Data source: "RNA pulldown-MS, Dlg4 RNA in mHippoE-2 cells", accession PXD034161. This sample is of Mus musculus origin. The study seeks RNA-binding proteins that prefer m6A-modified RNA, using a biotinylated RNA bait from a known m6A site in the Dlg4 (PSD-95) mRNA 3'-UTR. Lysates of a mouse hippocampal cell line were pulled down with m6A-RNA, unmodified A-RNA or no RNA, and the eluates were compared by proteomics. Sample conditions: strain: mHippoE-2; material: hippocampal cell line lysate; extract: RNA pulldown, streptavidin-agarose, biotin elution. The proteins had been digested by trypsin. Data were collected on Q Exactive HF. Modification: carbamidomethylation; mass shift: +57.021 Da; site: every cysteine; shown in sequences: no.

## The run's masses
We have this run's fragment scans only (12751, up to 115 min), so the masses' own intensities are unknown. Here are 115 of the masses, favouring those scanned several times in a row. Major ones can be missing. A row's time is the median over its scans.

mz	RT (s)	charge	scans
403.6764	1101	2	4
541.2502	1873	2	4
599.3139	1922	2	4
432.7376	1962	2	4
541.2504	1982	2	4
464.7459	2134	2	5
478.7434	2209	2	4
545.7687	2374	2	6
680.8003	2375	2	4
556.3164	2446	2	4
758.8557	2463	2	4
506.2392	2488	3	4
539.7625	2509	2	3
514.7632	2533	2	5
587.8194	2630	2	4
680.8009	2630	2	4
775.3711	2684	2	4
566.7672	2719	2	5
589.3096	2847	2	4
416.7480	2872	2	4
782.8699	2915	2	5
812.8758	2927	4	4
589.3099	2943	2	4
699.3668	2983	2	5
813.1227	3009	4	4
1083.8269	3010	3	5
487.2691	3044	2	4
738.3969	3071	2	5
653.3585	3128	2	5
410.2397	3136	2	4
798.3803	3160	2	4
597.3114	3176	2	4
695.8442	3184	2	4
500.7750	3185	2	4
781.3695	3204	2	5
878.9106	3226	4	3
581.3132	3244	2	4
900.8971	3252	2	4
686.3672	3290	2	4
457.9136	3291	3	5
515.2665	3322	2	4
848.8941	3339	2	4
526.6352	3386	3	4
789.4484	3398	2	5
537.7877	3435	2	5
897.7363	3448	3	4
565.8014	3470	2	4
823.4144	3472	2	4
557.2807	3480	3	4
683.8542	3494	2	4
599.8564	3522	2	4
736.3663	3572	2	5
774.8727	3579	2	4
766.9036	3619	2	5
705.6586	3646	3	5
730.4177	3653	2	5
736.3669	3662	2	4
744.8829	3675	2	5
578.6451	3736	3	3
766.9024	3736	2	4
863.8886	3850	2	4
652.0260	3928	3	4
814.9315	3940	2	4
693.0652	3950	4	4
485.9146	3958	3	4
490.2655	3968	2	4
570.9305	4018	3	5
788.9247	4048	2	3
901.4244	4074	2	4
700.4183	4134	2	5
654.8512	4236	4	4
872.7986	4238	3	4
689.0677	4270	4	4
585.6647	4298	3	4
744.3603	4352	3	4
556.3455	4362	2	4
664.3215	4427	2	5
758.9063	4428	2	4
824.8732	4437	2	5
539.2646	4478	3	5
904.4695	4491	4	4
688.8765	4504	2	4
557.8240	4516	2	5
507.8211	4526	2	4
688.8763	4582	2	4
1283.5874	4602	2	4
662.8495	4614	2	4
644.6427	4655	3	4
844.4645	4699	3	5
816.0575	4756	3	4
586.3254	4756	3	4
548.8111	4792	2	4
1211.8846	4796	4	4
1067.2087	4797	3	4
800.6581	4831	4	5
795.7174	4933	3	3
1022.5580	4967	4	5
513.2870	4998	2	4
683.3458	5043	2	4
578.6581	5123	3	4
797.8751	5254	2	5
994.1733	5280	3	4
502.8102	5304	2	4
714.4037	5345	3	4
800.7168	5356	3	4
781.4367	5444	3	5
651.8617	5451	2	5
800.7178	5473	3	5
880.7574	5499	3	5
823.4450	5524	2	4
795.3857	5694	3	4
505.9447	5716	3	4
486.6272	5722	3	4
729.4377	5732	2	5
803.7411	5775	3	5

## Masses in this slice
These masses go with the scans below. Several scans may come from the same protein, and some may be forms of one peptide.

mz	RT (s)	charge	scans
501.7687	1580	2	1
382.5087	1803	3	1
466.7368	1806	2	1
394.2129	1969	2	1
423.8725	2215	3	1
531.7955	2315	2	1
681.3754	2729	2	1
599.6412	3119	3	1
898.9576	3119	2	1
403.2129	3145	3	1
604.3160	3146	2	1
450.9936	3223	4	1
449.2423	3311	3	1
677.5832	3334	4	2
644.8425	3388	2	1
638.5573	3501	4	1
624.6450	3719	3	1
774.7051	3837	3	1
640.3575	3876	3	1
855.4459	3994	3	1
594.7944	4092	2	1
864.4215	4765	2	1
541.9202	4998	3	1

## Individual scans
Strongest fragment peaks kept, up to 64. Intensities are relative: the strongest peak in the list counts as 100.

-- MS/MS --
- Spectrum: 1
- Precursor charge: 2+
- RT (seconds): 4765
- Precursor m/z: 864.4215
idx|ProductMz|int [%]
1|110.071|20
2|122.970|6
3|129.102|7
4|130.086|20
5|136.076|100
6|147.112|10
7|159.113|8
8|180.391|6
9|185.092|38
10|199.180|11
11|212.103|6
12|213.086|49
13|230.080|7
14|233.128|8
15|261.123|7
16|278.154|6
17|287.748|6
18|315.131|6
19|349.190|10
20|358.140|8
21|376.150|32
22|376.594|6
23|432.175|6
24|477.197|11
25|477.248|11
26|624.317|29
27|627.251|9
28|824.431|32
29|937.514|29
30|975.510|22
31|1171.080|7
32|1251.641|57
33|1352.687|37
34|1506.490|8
Interpreted peaks: y1 +K = 147.112; y2 +M = 278.154; y3 +A = 349.190; y4 +Q = 477.248; y5 +F = 624.317; y7 +SL = 824.431; y8 +I = 937.514; y11 +GEQ = 1251.641; y12 +T = 1352.687; b2 +DP = 213.086; b3 +Y = 376.150; b4 +T = 477.197; y1-H2O = 129.102; y1-NH3 = 130.086; y2-NH3 = 261.123; b3-H2O = 358.140; a2 = 185.092; int GEQ = 315.131; Y immonium = 136.076
Best hit: DPYTGEQISLFQAMK - 99%

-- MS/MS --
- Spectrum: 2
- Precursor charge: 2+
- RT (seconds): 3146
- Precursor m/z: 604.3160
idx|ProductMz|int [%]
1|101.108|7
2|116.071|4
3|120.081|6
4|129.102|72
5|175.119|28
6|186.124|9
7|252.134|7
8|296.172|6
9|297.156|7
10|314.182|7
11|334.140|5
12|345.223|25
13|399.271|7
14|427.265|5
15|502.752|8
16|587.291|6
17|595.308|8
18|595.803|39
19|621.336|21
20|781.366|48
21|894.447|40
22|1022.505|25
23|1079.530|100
Interpreted peaks: y1 +R = 175.119; y3 +GL = 345.223; y5 +FE = 621.336; y6 +C = 781.366; y7 +L = 894.447; y8 +Q = 1022.505; y9 +G = 1079.530; b2 +KG = 186.124; b3 +Q = 314.182; b4 +L = 427.265; b5 +C = 587.291; y8-H2O(2+) = 502.752; b3-H2O = 296.172; b3-NH3 = 297.156; a1 = 101.108; a4 = 399.271; parent-H2O(2+) = 595.308; parent-NH3(2+) = 595.803; int FEG = 334.140; F immonium = 120.081
Best hit: KGQLCFEGLR - 99%

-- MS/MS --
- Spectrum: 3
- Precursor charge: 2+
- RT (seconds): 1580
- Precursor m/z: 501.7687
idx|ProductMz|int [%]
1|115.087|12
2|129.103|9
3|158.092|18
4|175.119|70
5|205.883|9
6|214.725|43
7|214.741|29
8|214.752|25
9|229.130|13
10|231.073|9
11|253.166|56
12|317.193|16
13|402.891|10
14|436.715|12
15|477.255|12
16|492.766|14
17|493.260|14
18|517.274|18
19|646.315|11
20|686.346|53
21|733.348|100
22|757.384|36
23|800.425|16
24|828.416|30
Interpreted peaks: y1 +R = 175.119; y3 +AA = 317.193; y5 +AE = 517.274; y6 +E = 646.315; y7 +S = 733.348; b6 = 686.346; b7 +A = 757.384; b8 +A = 828.416; y1-NH3 = 158.092; y2-NH3 = 229.130; y8-NH3(2+) = 436.715; b2-NH3 = 253.166; a8 = 800.425; parent-H2O(2+) = 492.766; parent-NH3(2+) = 493.260
Best hit: LRSEAEAAR - 99%

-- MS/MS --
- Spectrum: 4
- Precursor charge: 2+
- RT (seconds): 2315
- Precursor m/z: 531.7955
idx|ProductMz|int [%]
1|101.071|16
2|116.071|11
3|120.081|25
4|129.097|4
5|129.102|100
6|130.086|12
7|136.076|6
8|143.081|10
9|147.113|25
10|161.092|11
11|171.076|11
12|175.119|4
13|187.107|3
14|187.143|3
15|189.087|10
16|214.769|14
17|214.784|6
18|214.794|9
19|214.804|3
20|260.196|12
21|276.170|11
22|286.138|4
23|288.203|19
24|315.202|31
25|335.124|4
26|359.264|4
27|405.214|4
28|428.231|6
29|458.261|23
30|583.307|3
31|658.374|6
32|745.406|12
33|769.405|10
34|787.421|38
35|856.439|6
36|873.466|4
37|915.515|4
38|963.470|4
Interpreted peaks: y1 +K = 147.113; y3 +PA = 315.202; y6 +TEL = 658.374; y7 +E = 787.421; y8 +K = 915.515; y8(2+) = 458.261; b2 +FK = 276.170; b3 +E = 405.214; y1-H2O = 129.102; y1-NH3 = 130.086; y7-H2O = 769.405; F immonium = 120.081
Best hit: FKETELPAK - 98%

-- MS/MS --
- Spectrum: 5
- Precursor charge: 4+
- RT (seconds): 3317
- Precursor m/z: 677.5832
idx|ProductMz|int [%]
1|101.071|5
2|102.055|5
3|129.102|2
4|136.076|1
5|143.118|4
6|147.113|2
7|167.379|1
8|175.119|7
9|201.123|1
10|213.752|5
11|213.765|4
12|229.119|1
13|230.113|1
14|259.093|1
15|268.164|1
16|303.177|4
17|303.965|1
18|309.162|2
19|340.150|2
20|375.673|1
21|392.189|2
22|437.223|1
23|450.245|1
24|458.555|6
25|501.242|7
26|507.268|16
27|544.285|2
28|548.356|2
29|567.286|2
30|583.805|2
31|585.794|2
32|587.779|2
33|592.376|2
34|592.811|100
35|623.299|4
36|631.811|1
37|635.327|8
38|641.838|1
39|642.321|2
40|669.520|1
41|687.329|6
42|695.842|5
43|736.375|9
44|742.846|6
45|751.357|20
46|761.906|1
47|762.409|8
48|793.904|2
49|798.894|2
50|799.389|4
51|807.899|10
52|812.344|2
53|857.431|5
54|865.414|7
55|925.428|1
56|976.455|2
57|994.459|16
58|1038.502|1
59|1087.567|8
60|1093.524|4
Interpreted peaks: y1 +R = 175.119; y2 +Q = 303.177; y3 +F = 450.245; y4 +G = 507.268; y5 +Q = 635.327; y6 +T = 736.375; y7 +E = 865.414; y8 +E = 994.459; y9 +V = 1093.524; b5 = 642.321; b9(2+) = 587.779; b9(3+) = 392.189; b10(2+) +A = 623.299; b11(2+) +Q = 687.329; b11(3+) = 458.555; b12(2+) +Q = 751.357; b12(3+) = 501.242; b13(2+) +L = 807.899; b14(2+) +V = 857.431; y8-H2O = 976.455; b12-NH3(2+) = 742.846; b13-H2O(2+) = 798.894; b13-NH3(2+) = 799.389; int VE-CO = 201.123; int VE = 229.119; int TQ = 230.113; int EE = 259.093; Q immonium = 101.071; E immonium = 102.055
Best hit: RLQEDKEQM(+15.99)AQQLVEETQGFQR - 99%

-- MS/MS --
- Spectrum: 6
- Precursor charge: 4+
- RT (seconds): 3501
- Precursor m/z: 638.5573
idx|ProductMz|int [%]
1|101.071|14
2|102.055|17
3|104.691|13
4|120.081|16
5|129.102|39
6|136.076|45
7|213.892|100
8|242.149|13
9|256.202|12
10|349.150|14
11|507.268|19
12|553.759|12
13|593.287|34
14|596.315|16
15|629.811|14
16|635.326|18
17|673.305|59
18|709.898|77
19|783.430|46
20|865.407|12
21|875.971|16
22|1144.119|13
Against scan 5, the neutral mass is about 156.10 Da lighter. Shared peaks include scan 5's y4, y5 and y7. Shifted by that mass, divided by the ion's charge: that scan's b12(2+) to 673.305 (b11(2+) here).
Interpreted peaks: y4 = 507.268; y5 +Q = 635.326; y7 +ET = 865.407; b2 +LQ = 242.149; b11(2+) = 673.305; Q immonium = 101.071; E immonium = 102.055; F immonium = 120.081
Best hit: LQEDKEQM(+15.99)AQQLVEETQGFQR - 90%

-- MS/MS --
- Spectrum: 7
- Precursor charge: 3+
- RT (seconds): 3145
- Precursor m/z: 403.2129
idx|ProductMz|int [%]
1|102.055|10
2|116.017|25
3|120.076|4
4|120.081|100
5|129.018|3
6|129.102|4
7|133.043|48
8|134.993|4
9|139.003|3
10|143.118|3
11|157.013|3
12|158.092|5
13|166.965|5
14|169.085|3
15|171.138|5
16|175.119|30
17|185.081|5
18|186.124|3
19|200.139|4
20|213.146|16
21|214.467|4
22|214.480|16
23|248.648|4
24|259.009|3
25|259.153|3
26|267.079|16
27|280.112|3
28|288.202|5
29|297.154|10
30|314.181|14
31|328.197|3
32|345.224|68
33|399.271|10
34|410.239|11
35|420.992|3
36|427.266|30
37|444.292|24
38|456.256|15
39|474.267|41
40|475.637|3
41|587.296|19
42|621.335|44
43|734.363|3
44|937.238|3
The same neutral mass as scan 2, at another charge and at about the same time. The peaks in common include that scan's b2, b3, b4, b5, y1, y3 and y5.
Interpreted peaks: y1 +R = 175.119; y2 +L = 288.202; y3 +G = 345.224; y4 +E = 474.267; y5 +F = 621.335; b2 +KG = 186.124; b3 +Q = 314.181; b4 +L = 427.266; b5 +C = 587.296; b6 +F = 734.363; y1-NH3 = 158.092; y3-NH3 = 328.197; y4-H2O = 456.256; b3-NH3 = 297.154; b4-NH3 = 410.239; a4 = 399.271; E immonium = 102.055; F immonium = 120.081; C(cam) immonium = 133.043
Best hit: KGQLCFEGLR - 99%

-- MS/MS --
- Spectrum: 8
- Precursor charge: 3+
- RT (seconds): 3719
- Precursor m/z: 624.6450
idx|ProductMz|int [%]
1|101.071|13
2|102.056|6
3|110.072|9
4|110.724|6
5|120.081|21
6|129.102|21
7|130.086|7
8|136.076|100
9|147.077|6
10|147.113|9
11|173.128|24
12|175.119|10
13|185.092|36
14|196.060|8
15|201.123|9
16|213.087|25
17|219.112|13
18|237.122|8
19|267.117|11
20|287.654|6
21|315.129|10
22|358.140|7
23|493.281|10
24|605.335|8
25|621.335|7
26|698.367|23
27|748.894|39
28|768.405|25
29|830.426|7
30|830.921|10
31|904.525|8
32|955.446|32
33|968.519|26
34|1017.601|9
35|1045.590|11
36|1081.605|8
Against scan 1, the neutral mass is about 144.08 Da heavier. Recurring here: scan 1's b2 and y1. Moved by the same mass: scan 1's y3 to 493.281 (y4 here), y4 to 621.335 (y5 here), y5 to 768.405 (y6 here), y7 to 968.519 (y8 here), y8 to 1081.605 (y9 here).
Interpreted peaks: y1 +K = 147.113; y4 +AM(+15.99)K = 493.281; y5 +Q = 621.335; y6 +F = 768.405; y8 +SL = 968.519; y9 +I = 1081.605; y10(2+) +Q = 605.335; y12(2+) +GE = 698.367; y13(2+) +T = 748.894; y14(2+) +Y = 830.426; b2 +DP = 213.087; y1-H2O = 129.102; y1-NH3 = 130.086; y8-CH4SO = 904.525; y9-CH4SO = 1017.601; b3-H2O = 358.140; a2 = 185.092; int IS-CO = 173.128; int IS = 201.123; int GEQ = 315.129; Q immonium = 101.071; E immonium = 102.056; F immonium = 120.081; Y immonium = 136.076; y14(2+) isotope = 830.921
Best hit: DPYTGEQISLFQAM(+15.99)KK - 99%

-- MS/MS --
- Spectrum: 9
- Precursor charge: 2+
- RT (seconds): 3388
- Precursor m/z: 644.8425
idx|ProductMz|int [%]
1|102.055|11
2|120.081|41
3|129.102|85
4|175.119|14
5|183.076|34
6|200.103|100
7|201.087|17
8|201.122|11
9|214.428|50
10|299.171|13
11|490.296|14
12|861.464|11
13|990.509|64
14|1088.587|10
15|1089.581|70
Interpreted peaks: y1 +R = 175.119; y4 +TTL = 490.296; y7 +Q(+0.98)EL = 861.464; y8 +E = 990.509; y9 +V = 1089.581; b2 +AQ = 200.103; b3 +V = 299.171; b2-NH3 = 183.076; E immonium = 102.055
Best hit: AQVEQ(+0.98)ELTTLR - 95%

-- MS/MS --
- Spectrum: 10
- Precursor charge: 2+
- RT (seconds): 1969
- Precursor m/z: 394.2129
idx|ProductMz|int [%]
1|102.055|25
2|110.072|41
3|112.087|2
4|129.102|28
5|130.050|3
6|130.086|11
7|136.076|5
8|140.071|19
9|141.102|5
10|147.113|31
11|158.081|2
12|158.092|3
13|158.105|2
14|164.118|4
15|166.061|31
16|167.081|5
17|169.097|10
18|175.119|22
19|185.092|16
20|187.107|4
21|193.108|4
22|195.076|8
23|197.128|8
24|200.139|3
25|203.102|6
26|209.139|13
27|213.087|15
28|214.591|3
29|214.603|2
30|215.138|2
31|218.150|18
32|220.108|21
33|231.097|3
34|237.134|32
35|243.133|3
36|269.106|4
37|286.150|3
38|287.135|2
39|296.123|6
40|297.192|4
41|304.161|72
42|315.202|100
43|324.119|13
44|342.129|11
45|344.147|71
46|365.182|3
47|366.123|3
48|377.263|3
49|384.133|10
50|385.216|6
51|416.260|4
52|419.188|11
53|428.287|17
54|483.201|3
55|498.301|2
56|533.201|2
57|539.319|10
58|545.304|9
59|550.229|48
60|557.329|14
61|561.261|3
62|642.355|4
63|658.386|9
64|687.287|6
Interpreted peaks: y1 +K = 147.113; y2 +A = 218.150; y3 +P = 315.202; y4 +L = 428.287; y5 +E = 557.329; b2 +ET = 231.097; y1-H2O = 129.102; y1-NH3 = 130.086; y2-H2O = 200.139; y3-H2O = 297.192; y5-H2O = 539.319; b2-H2O = 213.087; b3-H2O = 342.129; a1 = 102.055; a2 = 203.102
Best hit: ETELPAK - 99%

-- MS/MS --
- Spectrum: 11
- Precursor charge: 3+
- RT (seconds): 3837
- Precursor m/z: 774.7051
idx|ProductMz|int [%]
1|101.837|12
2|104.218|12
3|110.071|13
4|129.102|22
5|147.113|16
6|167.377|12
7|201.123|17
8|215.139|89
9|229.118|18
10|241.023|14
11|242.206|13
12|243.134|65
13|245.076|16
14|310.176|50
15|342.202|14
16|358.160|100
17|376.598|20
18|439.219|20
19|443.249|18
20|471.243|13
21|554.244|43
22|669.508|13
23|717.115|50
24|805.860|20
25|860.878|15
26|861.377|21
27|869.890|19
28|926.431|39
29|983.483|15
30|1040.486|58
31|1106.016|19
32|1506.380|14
Interpreted peaks: y1 +K = 147.113; y2 +Y = 310.176; y3 +E = 439.219; y4 +N(+0.98) = 554.244; y13(2+) = 805.860; y14(2+) +Q = 869.890; y15(2+) +L = 926.431; y17(2+) +DL = 1040.486; b2 +LE = 243.134; b3 +D = 358.160; b4 +L = 471.243; y1-H2O = 129.102; y14-H2O(2+) = 860.878; y14-NH3(2+) = 861.377; a2 = 215.139; a4 = 443.249; int DL-CO = 201.123; int DL = 229.118; int ED = 245.076; int DLL = 342.202
Best hit: LEDLLQDAQDEKEQLN(+0.98)EYK - 98%

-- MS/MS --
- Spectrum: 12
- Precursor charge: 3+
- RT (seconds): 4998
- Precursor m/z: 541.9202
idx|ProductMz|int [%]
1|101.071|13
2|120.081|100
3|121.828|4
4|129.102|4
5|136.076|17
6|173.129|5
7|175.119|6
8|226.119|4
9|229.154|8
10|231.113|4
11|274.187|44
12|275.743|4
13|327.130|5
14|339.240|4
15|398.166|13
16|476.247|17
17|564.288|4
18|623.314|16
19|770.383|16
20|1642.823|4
Interpreted peaks: y1 +R = 175.119; y2 +V = 274.187; y4 +SD = 476.247; y5 +F = 623.314; y6 +F = 770.383; b3-H2O = 327.130; b4-H2O = 398.166; Q immonium = 101.071; F immonium = 120.081; Y immonium = 136.076
Best hit: ENTAYFQFFSDVR - 90%

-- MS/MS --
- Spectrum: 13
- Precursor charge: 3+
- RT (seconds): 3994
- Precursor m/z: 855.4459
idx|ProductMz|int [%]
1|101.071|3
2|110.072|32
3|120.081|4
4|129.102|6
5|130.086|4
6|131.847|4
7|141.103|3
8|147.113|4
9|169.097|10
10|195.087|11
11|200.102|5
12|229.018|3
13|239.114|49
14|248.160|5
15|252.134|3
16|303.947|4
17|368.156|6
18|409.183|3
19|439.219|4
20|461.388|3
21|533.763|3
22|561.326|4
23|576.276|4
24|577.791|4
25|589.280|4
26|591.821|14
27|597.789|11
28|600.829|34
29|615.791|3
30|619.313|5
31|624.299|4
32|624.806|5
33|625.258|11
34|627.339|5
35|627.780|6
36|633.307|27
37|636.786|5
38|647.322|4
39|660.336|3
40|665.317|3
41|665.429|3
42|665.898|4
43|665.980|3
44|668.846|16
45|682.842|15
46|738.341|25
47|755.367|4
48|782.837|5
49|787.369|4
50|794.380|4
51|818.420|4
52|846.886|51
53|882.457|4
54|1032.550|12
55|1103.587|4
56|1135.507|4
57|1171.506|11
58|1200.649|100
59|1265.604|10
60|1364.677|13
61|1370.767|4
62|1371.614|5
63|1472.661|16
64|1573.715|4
Interpreted peaks: y1 +K = 147.113; y2 +T = 248.160; y5 +LEA = 561.326; y7 +QE = 818.420; y9 +TL = 1032.550; y10 +A = 1103.587; y11 +P = 1200.649; y11(2+) = 600.829; y13 +AV = 1370.767; b2 +TH = 239.114; b3 +E = 368.156; b5 +EQ = 625.258; b6 +L = 738.341; b9(2+) +KEA = 533.763; b10(2+) +Q = 597.789; b11 +A = 1265.604; b11(2+) = 633.307; b12 +V = 1364.677; b12(2+) = 682.842; y1-H2O = 129.102; y1-NH3 = 130.086; y11-H2O(2+) = 591.821; b10-NH3(2+) = 589.280; b11-H2O(2+) = 624.299; int PA-CO = 141.103; int PA = 169.097; int AQ = 200.102; Q immonium = 101.071; H immonium = 110.072; b11-H2O(2+) isotope = 624.806
Best hit: THEEQLKEAQAVPATLQELEATK - 99%
Another precursor seems to contribute: HTTSIFDDFAHYEK (2+), giving y3 = 439.219; y4 = 576.276; y6 = 794.380; b10 = 1135.507; y9 = 1171.506; y11 = 1371.614; y12 = 1472.661; y13 = 1573.715

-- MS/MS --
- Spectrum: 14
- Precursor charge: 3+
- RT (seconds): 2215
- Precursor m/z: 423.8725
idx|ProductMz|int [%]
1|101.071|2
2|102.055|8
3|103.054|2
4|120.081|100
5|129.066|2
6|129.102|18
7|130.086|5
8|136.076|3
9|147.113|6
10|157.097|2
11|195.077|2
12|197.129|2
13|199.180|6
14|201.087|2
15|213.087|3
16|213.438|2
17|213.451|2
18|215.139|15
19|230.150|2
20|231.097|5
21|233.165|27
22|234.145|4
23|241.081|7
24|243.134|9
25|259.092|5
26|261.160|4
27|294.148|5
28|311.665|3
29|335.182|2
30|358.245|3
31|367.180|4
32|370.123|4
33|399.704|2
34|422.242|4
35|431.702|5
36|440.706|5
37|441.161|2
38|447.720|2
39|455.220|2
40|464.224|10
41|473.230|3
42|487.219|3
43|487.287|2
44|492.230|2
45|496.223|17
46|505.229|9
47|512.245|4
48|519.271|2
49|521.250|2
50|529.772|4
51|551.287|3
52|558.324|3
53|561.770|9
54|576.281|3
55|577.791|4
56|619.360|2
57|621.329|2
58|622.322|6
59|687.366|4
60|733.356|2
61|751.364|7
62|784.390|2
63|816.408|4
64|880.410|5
Interpreted peaks: y1 +K = 147.113; y2 +M(+15.99) = 294.148; y3 +K = 422.242; y4 +E = 551.287; y5 +A = 622.322; y5(2+) = 311.665; y6 +E = 751.364; y7 +E = 880.410; y7(2+) = 440.706; y8(2+) +E = 505.229; y9(2+) +L = 561.770; b2 +FL = 261.160; y1-H2O = 129.102; y1-NH3 = 130.086; y2-CH4SO = 230.150; y3-CH4SO = 358.245; y4-CH4SO = 487.287; y5-CH4SO = 558.324; y6-CH4SO = 687.366; y6-H2O = 733.356; y6-H2O(2+) = 367.180; y7-CH4SO = 816.408; y7-H2O(2+) = 431.702; y8-CH4SO(2+) = 473.230; y8-H2O(2+) = 496.223; y9-CH4SO(2+) = 529.772; a2 = 233.165; int EA = 201.087; int LE-CO = 215.139; int EE-CO = 231.097; int EE-H2O = 241.081; int LE = 243.134; int EE = 259.092; E immonium = 102.055; F immonium = 120.081
Best hit: FLEEEAEKM(+15.99)K - 99%

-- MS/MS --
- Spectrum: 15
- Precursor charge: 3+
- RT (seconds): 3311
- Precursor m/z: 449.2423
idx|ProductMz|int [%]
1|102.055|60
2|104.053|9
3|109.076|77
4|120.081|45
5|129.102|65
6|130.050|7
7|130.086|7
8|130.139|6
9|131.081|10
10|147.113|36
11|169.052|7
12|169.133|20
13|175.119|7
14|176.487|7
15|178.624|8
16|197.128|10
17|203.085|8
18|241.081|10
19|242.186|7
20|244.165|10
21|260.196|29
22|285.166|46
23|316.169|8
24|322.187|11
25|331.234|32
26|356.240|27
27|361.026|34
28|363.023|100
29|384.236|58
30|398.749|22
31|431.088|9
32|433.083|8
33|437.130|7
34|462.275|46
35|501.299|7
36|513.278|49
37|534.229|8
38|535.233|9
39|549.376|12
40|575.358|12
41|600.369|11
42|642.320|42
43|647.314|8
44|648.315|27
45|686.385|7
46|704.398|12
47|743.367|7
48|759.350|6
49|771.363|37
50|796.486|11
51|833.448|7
Interpreted peaks: y1 +K = 147.113; y2 +L = 260.196; y3 +A = 331.234; y4 +M = 462.275; y5 +I = 575.358; y6 +E = 704.398; y7 +E = 833.448; b2 +RQ = 285.166; b3 +V = 384.236; b4 +E = 513.278; b5 +E = 642.320; b6 +E = 771.363; y1-H2O = 129.102; y1-NH3 = 130.086; y2-H2O = 242.186; y6-H2O = 686.385; a3 = 356.240; a6 = 743.367; int MA = 203.085; int IMA = 316.169; E immonium = 102.055; M immonium = 104.053
Best hit: RQVEEEIMALK - 99%

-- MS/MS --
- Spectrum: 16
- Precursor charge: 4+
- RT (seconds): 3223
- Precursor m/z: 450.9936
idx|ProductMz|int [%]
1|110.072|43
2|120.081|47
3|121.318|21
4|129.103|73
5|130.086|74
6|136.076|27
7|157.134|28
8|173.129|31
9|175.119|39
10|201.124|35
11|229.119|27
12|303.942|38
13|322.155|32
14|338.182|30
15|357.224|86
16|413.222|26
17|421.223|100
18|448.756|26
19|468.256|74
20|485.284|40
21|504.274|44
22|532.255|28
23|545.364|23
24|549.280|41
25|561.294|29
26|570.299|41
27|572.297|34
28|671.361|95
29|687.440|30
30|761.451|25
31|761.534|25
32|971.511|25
Interpreted peaks: y1 +R = 175.119; y2 +M(+15.99) = 322.155; y3 +V = 421.223; y4 +Q = 549.280; b2 +SL = 201.124; b3 +H = 338.182; b5 +PH = 572.297; b6 +V = 671.361; b8(2+) +PG = 413.222; b11(2+) +VTN = 570.299; y3-CH4SO = 357.224; y4-CH4SO = 485.284; y4-NH3 = 532.255; b10-H2O(2+) = 504.274; b11-H2O(2+) = 561.294; a2 = 173.129; H immonium = 110.072
Best hit: SLHPHVPGVTNLQVM(+15.99)R - 99%

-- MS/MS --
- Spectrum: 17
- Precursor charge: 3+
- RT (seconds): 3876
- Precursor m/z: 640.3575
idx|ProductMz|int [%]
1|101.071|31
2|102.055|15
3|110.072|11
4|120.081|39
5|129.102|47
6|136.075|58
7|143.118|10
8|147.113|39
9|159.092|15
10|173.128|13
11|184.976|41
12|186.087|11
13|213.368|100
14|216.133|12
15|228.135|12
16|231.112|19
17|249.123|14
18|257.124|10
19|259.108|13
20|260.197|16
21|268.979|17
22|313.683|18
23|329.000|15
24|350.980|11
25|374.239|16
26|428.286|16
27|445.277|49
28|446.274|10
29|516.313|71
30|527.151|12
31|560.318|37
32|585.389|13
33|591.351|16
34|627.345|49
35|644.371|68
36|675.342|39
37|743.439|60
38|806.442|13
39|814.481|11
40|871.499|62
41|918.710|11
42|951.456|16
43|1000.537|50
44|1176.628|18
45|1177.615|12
Interpreted peaks: y1 +K = 147.113; y2 +L = 260.197; y4 +GQ = 445.277; y5 +A = 516.313; y6 +Q = 644.371; y7 +V = 743.439; y8 +A = 814.481; y9 +G = 871.499; y10 +E = 1000.537; b2 +SK = 216.133; b4 +VI = 428.286; b5 +Y = 591.351; b7 +QS = 806.442; b11 = 1176.628; y1-H2O = 129.102; y6-NH3 = 627.345; int GQ = 186.087; int VQ = 228.135; int QAG = 257.124; Q immonium = 101.071; E immonium = 102.055; Y immonium = 136.075
Best hit: SKVIYQSLEGAVQAGQLK - 99%

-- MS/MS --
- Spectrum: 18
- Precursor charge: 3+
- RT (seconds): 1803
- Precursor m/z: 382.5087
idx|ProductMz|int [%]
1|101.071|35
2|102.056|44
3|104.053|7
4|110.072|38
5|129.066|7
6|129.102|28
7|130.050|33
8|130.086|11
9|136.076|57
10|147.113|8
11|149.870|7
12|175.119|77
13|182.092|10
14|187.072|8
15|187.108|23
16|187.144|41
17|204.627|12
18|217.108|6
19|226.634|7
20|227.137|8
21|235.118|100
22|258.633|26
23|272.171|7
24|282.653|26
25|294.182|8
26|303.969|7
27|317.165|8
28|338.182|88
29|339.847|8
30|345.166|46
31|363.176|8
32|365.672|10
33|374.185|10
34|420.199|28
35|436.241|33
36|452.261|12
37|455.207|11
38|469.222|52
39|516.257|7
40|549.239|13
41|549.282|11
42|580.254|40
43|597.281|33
Interpreted peaks: y1 +R = 175.119; y2 +Y = 338.182; y3 +M = 469.222; y4 +Q = 597.281; b2 +HP = 235.118; b3 +Q = 363.176; b3(2+) = 182.092; b4 +G = 420.199; b5 +E = 549.239; y4-NH3 = 580.254; b2-H2O = 217.108; b3-H2O = 345.166; int GE = 187.072; Q immonium = 101.071; E immonium = 102.056; M immonium = 104.053; H immonium = 110.072; Y immonium = 136.076
Best hit: HPQGEQMYR - 99%

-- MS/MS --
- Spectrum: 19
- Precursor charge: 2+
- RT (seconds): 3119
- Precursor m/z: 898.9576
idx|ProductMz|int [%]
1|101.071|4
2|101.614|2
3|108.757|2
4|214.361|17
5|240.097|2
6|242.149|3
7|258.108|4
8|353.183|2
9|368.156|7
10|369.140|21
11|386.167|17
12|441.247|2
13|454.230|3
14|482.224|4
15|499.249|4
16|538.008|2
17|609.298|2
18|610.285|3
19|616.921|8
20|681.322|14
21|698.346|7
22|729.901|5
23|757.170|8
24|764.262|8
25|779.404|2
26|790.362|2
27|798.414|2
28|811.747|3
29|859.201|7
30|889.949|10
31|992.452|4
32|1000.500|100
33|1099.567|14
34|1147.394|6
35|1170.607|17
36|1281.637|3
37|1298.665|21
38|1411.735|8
Interpreted peaks: y7 = 790.362; y9 +PI = 1000.500; y10 +V = 1099.567; y11 +A = 1170.607; y12 +Q = 1298.665; y13 +I = 1411.735; b2 +QE = 258.108; b3 +Q = 386.167; b4 +I = 499.249; b6 +QA = 698.346; y12-NH3 = 1281.637; b2-H2O = 240.097; b3-H2O = 368.156; b3-NH3 = 369.140; b4-NH3 = 482.224; b5-H2O = 609.298; b5-NH3 = 610.285; b6-NH3 = 681.322; b7-H2O = 779.404; a1 = 101.071; parent-H2O(2+) = 889.949; int QI = 242.149; int QIQA = 441.247
Best hit: QEQIQAVPIANCQAAR - 90%

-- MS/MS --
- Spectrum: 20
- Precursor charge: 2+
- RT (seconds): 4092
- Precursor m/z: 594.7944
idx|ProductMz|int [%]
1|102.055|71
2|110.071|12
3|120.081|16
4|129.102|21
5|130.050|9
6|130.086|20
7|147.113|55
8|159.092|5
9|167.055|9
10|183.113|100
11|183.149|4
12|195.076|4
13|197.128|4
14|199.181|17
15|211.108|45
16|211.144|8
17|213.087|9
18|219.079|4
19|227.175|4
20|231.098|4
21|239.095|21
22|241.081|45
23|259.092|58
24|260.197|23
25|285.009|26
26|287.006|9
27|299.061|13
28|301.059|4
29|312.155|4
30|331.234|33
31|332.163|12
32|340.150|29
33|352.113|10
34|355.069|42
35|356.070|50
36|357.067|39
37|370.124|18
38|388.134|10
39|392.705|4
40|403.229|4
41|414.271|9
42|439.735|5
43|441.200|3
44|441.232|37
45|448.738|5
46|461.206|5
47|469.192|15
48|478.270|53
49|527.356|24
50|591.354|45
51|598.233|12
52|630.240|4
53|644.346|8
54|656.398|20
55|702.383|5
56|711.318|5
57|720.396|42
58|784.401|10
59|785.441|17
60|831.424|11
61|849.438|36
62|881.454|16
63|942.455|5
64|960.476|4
Against scan 15, the neutral mass is about 157.13 Da lighter. Recurring here: scan 15's y1, y2 and y3.
Interpreted peaks: y1 +K = 147.113; y2 +L = 260.197; y3 +A = 331.234; y4 +M(+15.99) = 478.270; y5 +I = 591.354; y6 +E = 720.396; y7 +E = 849.438; b2 +(-17.03)-QV = 211.108; b3 +E = 340.150; b4 +E = 469.192; b5 +E = 598.233; b6 +I = 711.318; y1-H2O = 129.102; y1-NH3 = 130.086; y4-CH4SO = 414.271; y5-CH4SO = 527.356; y6-CH4SO = 656.398; y6-H2O = 702.383; y7-CH4SO = 785.441; y7-H2O = 831.424; y8-H2O = 960.476; a2 = 183.113; a3 = 312.155; a4 = 441.200; int M(+15.99)A = 219.079; int EE-CO = 231.098; int EE-H2O = 241.081; int EE = 259.092; int IM(+15.99)A = 332.163; int EEE-H2O = 370.124; int EEE = 388.134; int EIM(+15.99)A = 461.206; E immonium = 102.055
Best hit: (-17.03)-QVEEEIM(+15.99)ALK - 99%

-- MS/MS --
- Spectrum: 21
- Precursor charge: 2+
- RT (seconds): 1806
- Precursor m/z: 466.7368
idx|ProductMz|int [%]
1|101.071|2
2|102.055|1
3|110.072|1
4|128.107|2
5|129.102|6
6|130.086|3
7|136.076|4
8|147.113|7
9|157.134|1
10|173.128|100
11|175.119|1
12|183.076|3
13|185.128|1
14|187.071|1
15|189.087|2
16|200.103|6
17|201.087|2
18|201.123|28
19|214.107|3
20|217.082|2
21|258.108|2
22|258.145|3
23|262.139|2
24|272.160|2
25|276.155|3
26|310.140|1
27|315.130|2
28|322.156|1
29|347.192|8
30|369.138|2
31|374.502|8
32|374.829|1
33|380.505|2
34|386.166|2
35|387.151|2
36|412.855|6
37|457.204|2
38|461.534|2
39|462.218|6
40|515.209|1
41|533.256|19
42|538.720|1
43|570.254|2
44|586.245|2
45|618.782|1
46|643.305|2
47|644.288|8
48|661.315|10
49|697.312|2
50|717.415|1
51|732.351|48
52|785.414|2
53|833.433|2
Interpreted peaks: y1 +K = 147.113; y2 +E = 276.155; y3 +A = 347.192; y4 +D = 462.218; y5 +A = 533.256; y6 +Q = 661.315; y7 +A = 732.351; b2 +SL = 201.123; b3 +A = 272.160; y1-H2O = 129.102; y1-NH3 = 130.086; y2-H2O = 258.145; y6-H2O = 643.305; y6-NH3 = 644.288; y6-H2O(2+) = 322.156; a2 = 173.128; int LA-CO = 157.134; int AE-H2O = 183.076; int LA = 185.128; int AD = 187.071; int AQ = 200.103; int AE = 201.087; int ADA = 258.108; int QAD = 315.130; int AQAD = 386.166; int ADAE = 387.151; Q immonium = 101.071; E immonium = 102.055
Best hit: SLAQADAEK - 99%

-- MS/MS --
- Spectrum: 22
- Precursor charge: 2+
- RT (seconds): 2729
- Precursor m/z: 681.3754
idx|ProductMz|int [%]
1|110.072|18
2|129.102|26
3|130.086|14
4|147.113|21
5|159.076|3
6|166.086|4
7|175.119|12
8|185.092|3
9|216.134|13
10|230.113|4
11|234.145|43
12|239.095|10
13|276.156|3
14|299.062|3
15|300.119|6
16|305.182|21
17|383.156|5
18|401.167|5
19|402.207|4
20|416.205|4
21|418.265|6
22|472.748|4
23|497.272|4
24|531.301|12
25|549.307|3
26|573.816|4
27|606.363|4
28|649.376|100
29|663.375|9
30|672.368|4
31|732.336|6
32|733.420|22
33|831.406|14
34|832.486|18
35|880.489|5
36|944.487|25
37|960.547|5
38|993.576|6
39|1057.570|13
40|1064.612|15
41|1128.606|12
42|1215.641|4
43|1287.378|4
Interpreted peaks: y1 +K = 147.113; y2 +S = 234.145; y3 +A = 305.182; y4 +L = 418.265; b6 = 732.336; b7 +V = 831.406; b7(2+) = 416.205; b8 +L = 944.487; b8(2+) = 472.748; b9 +L = 1057.570; b10 +A = 1128.606; b11 +S = 1215.641; y1-H2O = 129.102; y1-NH3 = 130.086; y2-H2O = 216.134; b8-CH4SO = 880.489; b9-CH4SO = 993.576; b10-CH4SO = 1064.612; parent-CH4SO(2+) = 649.376; parent-H2O(2+) = 672.368
Best hit: VRAEM(+15.99)EVLLASK - 99%

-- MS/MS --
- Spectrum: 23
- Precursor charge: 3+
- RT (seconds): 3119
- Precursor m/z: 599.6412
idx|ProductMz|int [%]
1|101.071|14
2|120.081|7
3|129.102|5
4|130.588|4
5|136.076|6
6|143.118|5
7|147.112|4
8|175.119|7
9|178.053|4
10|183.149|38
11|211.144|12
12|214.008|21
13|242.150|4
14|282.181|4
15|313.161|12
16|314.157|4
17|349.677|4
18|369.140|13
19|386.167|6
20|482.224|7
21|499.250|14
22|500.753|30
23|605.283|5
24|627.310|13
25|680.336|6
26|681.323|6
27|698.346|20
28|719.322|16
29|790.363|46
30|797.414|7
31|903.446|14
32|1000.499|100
The same neutral mass as scan 19, at another charge and at about the same time. Shared peaks include scan 19's b3, b4, b6, y7 and y9.
Interpreted peaks: y1 +R = 175.119; y5 = 605.283; y6 +N = 719.322; y7 +A = 790.363; y8 +I = 903.446; y9 +P = 1000.499; y9(2+) = 500.753; b3 +QEQ = 386.167; b4 +I = 499.250; b5 +Q = 627.310; b6 +A = 698.346; b7 +V = 797.414; b3-NH3 = 369.140; b4-NH3 = 482.224; b6-H2O = 680.336; b6-NH3 = 681.323; a1 = 101.071; int PI-CO = 183.149; int PI = 211.144; int QI = 242.150; int PIA = 282.181
Best hit: QEQIQAVPIANCQAAR - 99%

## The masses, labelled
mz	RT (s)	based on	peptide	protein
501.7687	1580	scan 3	LRSEAEAAR	Plec
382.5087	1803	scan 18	HPQGEQMYR	Plec
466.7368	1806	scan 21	SLAQADAEK	Plec
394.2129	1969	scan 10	ETELPAK	Plec
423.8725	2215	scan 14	FLEEEAEKM(+15.99)K	Plec
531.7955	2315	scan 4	FKETELPAK	Plec
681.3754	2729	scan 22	VRAEM(+15.99)EVLLASK	Plec
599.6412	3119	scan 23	QEQIQAVPIANCQAAR	Plec
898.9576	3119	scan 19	QEQIQAVPIANCQAAR	Plec
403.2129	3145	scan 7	KGQLCFEGLR	Plec
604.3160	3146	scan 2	KGQLCFEGLR	Plec
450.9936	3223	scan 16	SLHPHVPGVTNLQVM(+15.99)R	Plec
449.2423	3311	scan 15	RQVEEEIMALK	Plec
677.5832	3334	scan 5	RLQEDKEQM(+15.99)AQQLVEETQGFQR	Plec
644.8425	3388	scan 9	AQVEQ(+0.98)ELTTLR	Plec
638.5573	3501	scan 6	LQEDKEQM(+15.99)AQQLVEETQGFQR	Plec
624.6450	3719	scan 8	DPYTGEQISLFQAM(+15.99)KK	Plec
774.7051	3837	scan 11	LEDLLQDAQDEKEQLN(+0.98)EYK	Plec
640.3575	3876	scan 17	SKVIYQSLEGAVQAGQLK	Plec
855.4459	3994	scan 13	THEEQLKEAQAVPATLQELEATK	Plec
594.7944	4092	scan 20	(-17.03)-QVEEEIM(+15.99)ALK	Plec
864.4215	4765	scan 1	DPYTGEQISLFQAMK	Plec
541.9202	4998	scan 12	ENTAYFQFFSDVR	Plec

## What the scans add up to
- Scans 1, 2, 3, 4, 5, 6, 7, 8, 9, 10, 11, 12, 13, 14, 15, 16, 17, 18, 19, 20, 21, 22 and 23: 21 peptides of Plectin (Plec, Q9QXS1). These scans cover residues 35-50, 472-480, 487-504, 612-620, 865-877, 905-923, 1252-1274, 1375-1390, 1801-1809, 1905-1916, 2066-2076, 2224-2232, 2327-2337, 2410-2419, 2490-2511, 2923-2938 and 3113-3122 of its 4691 residues.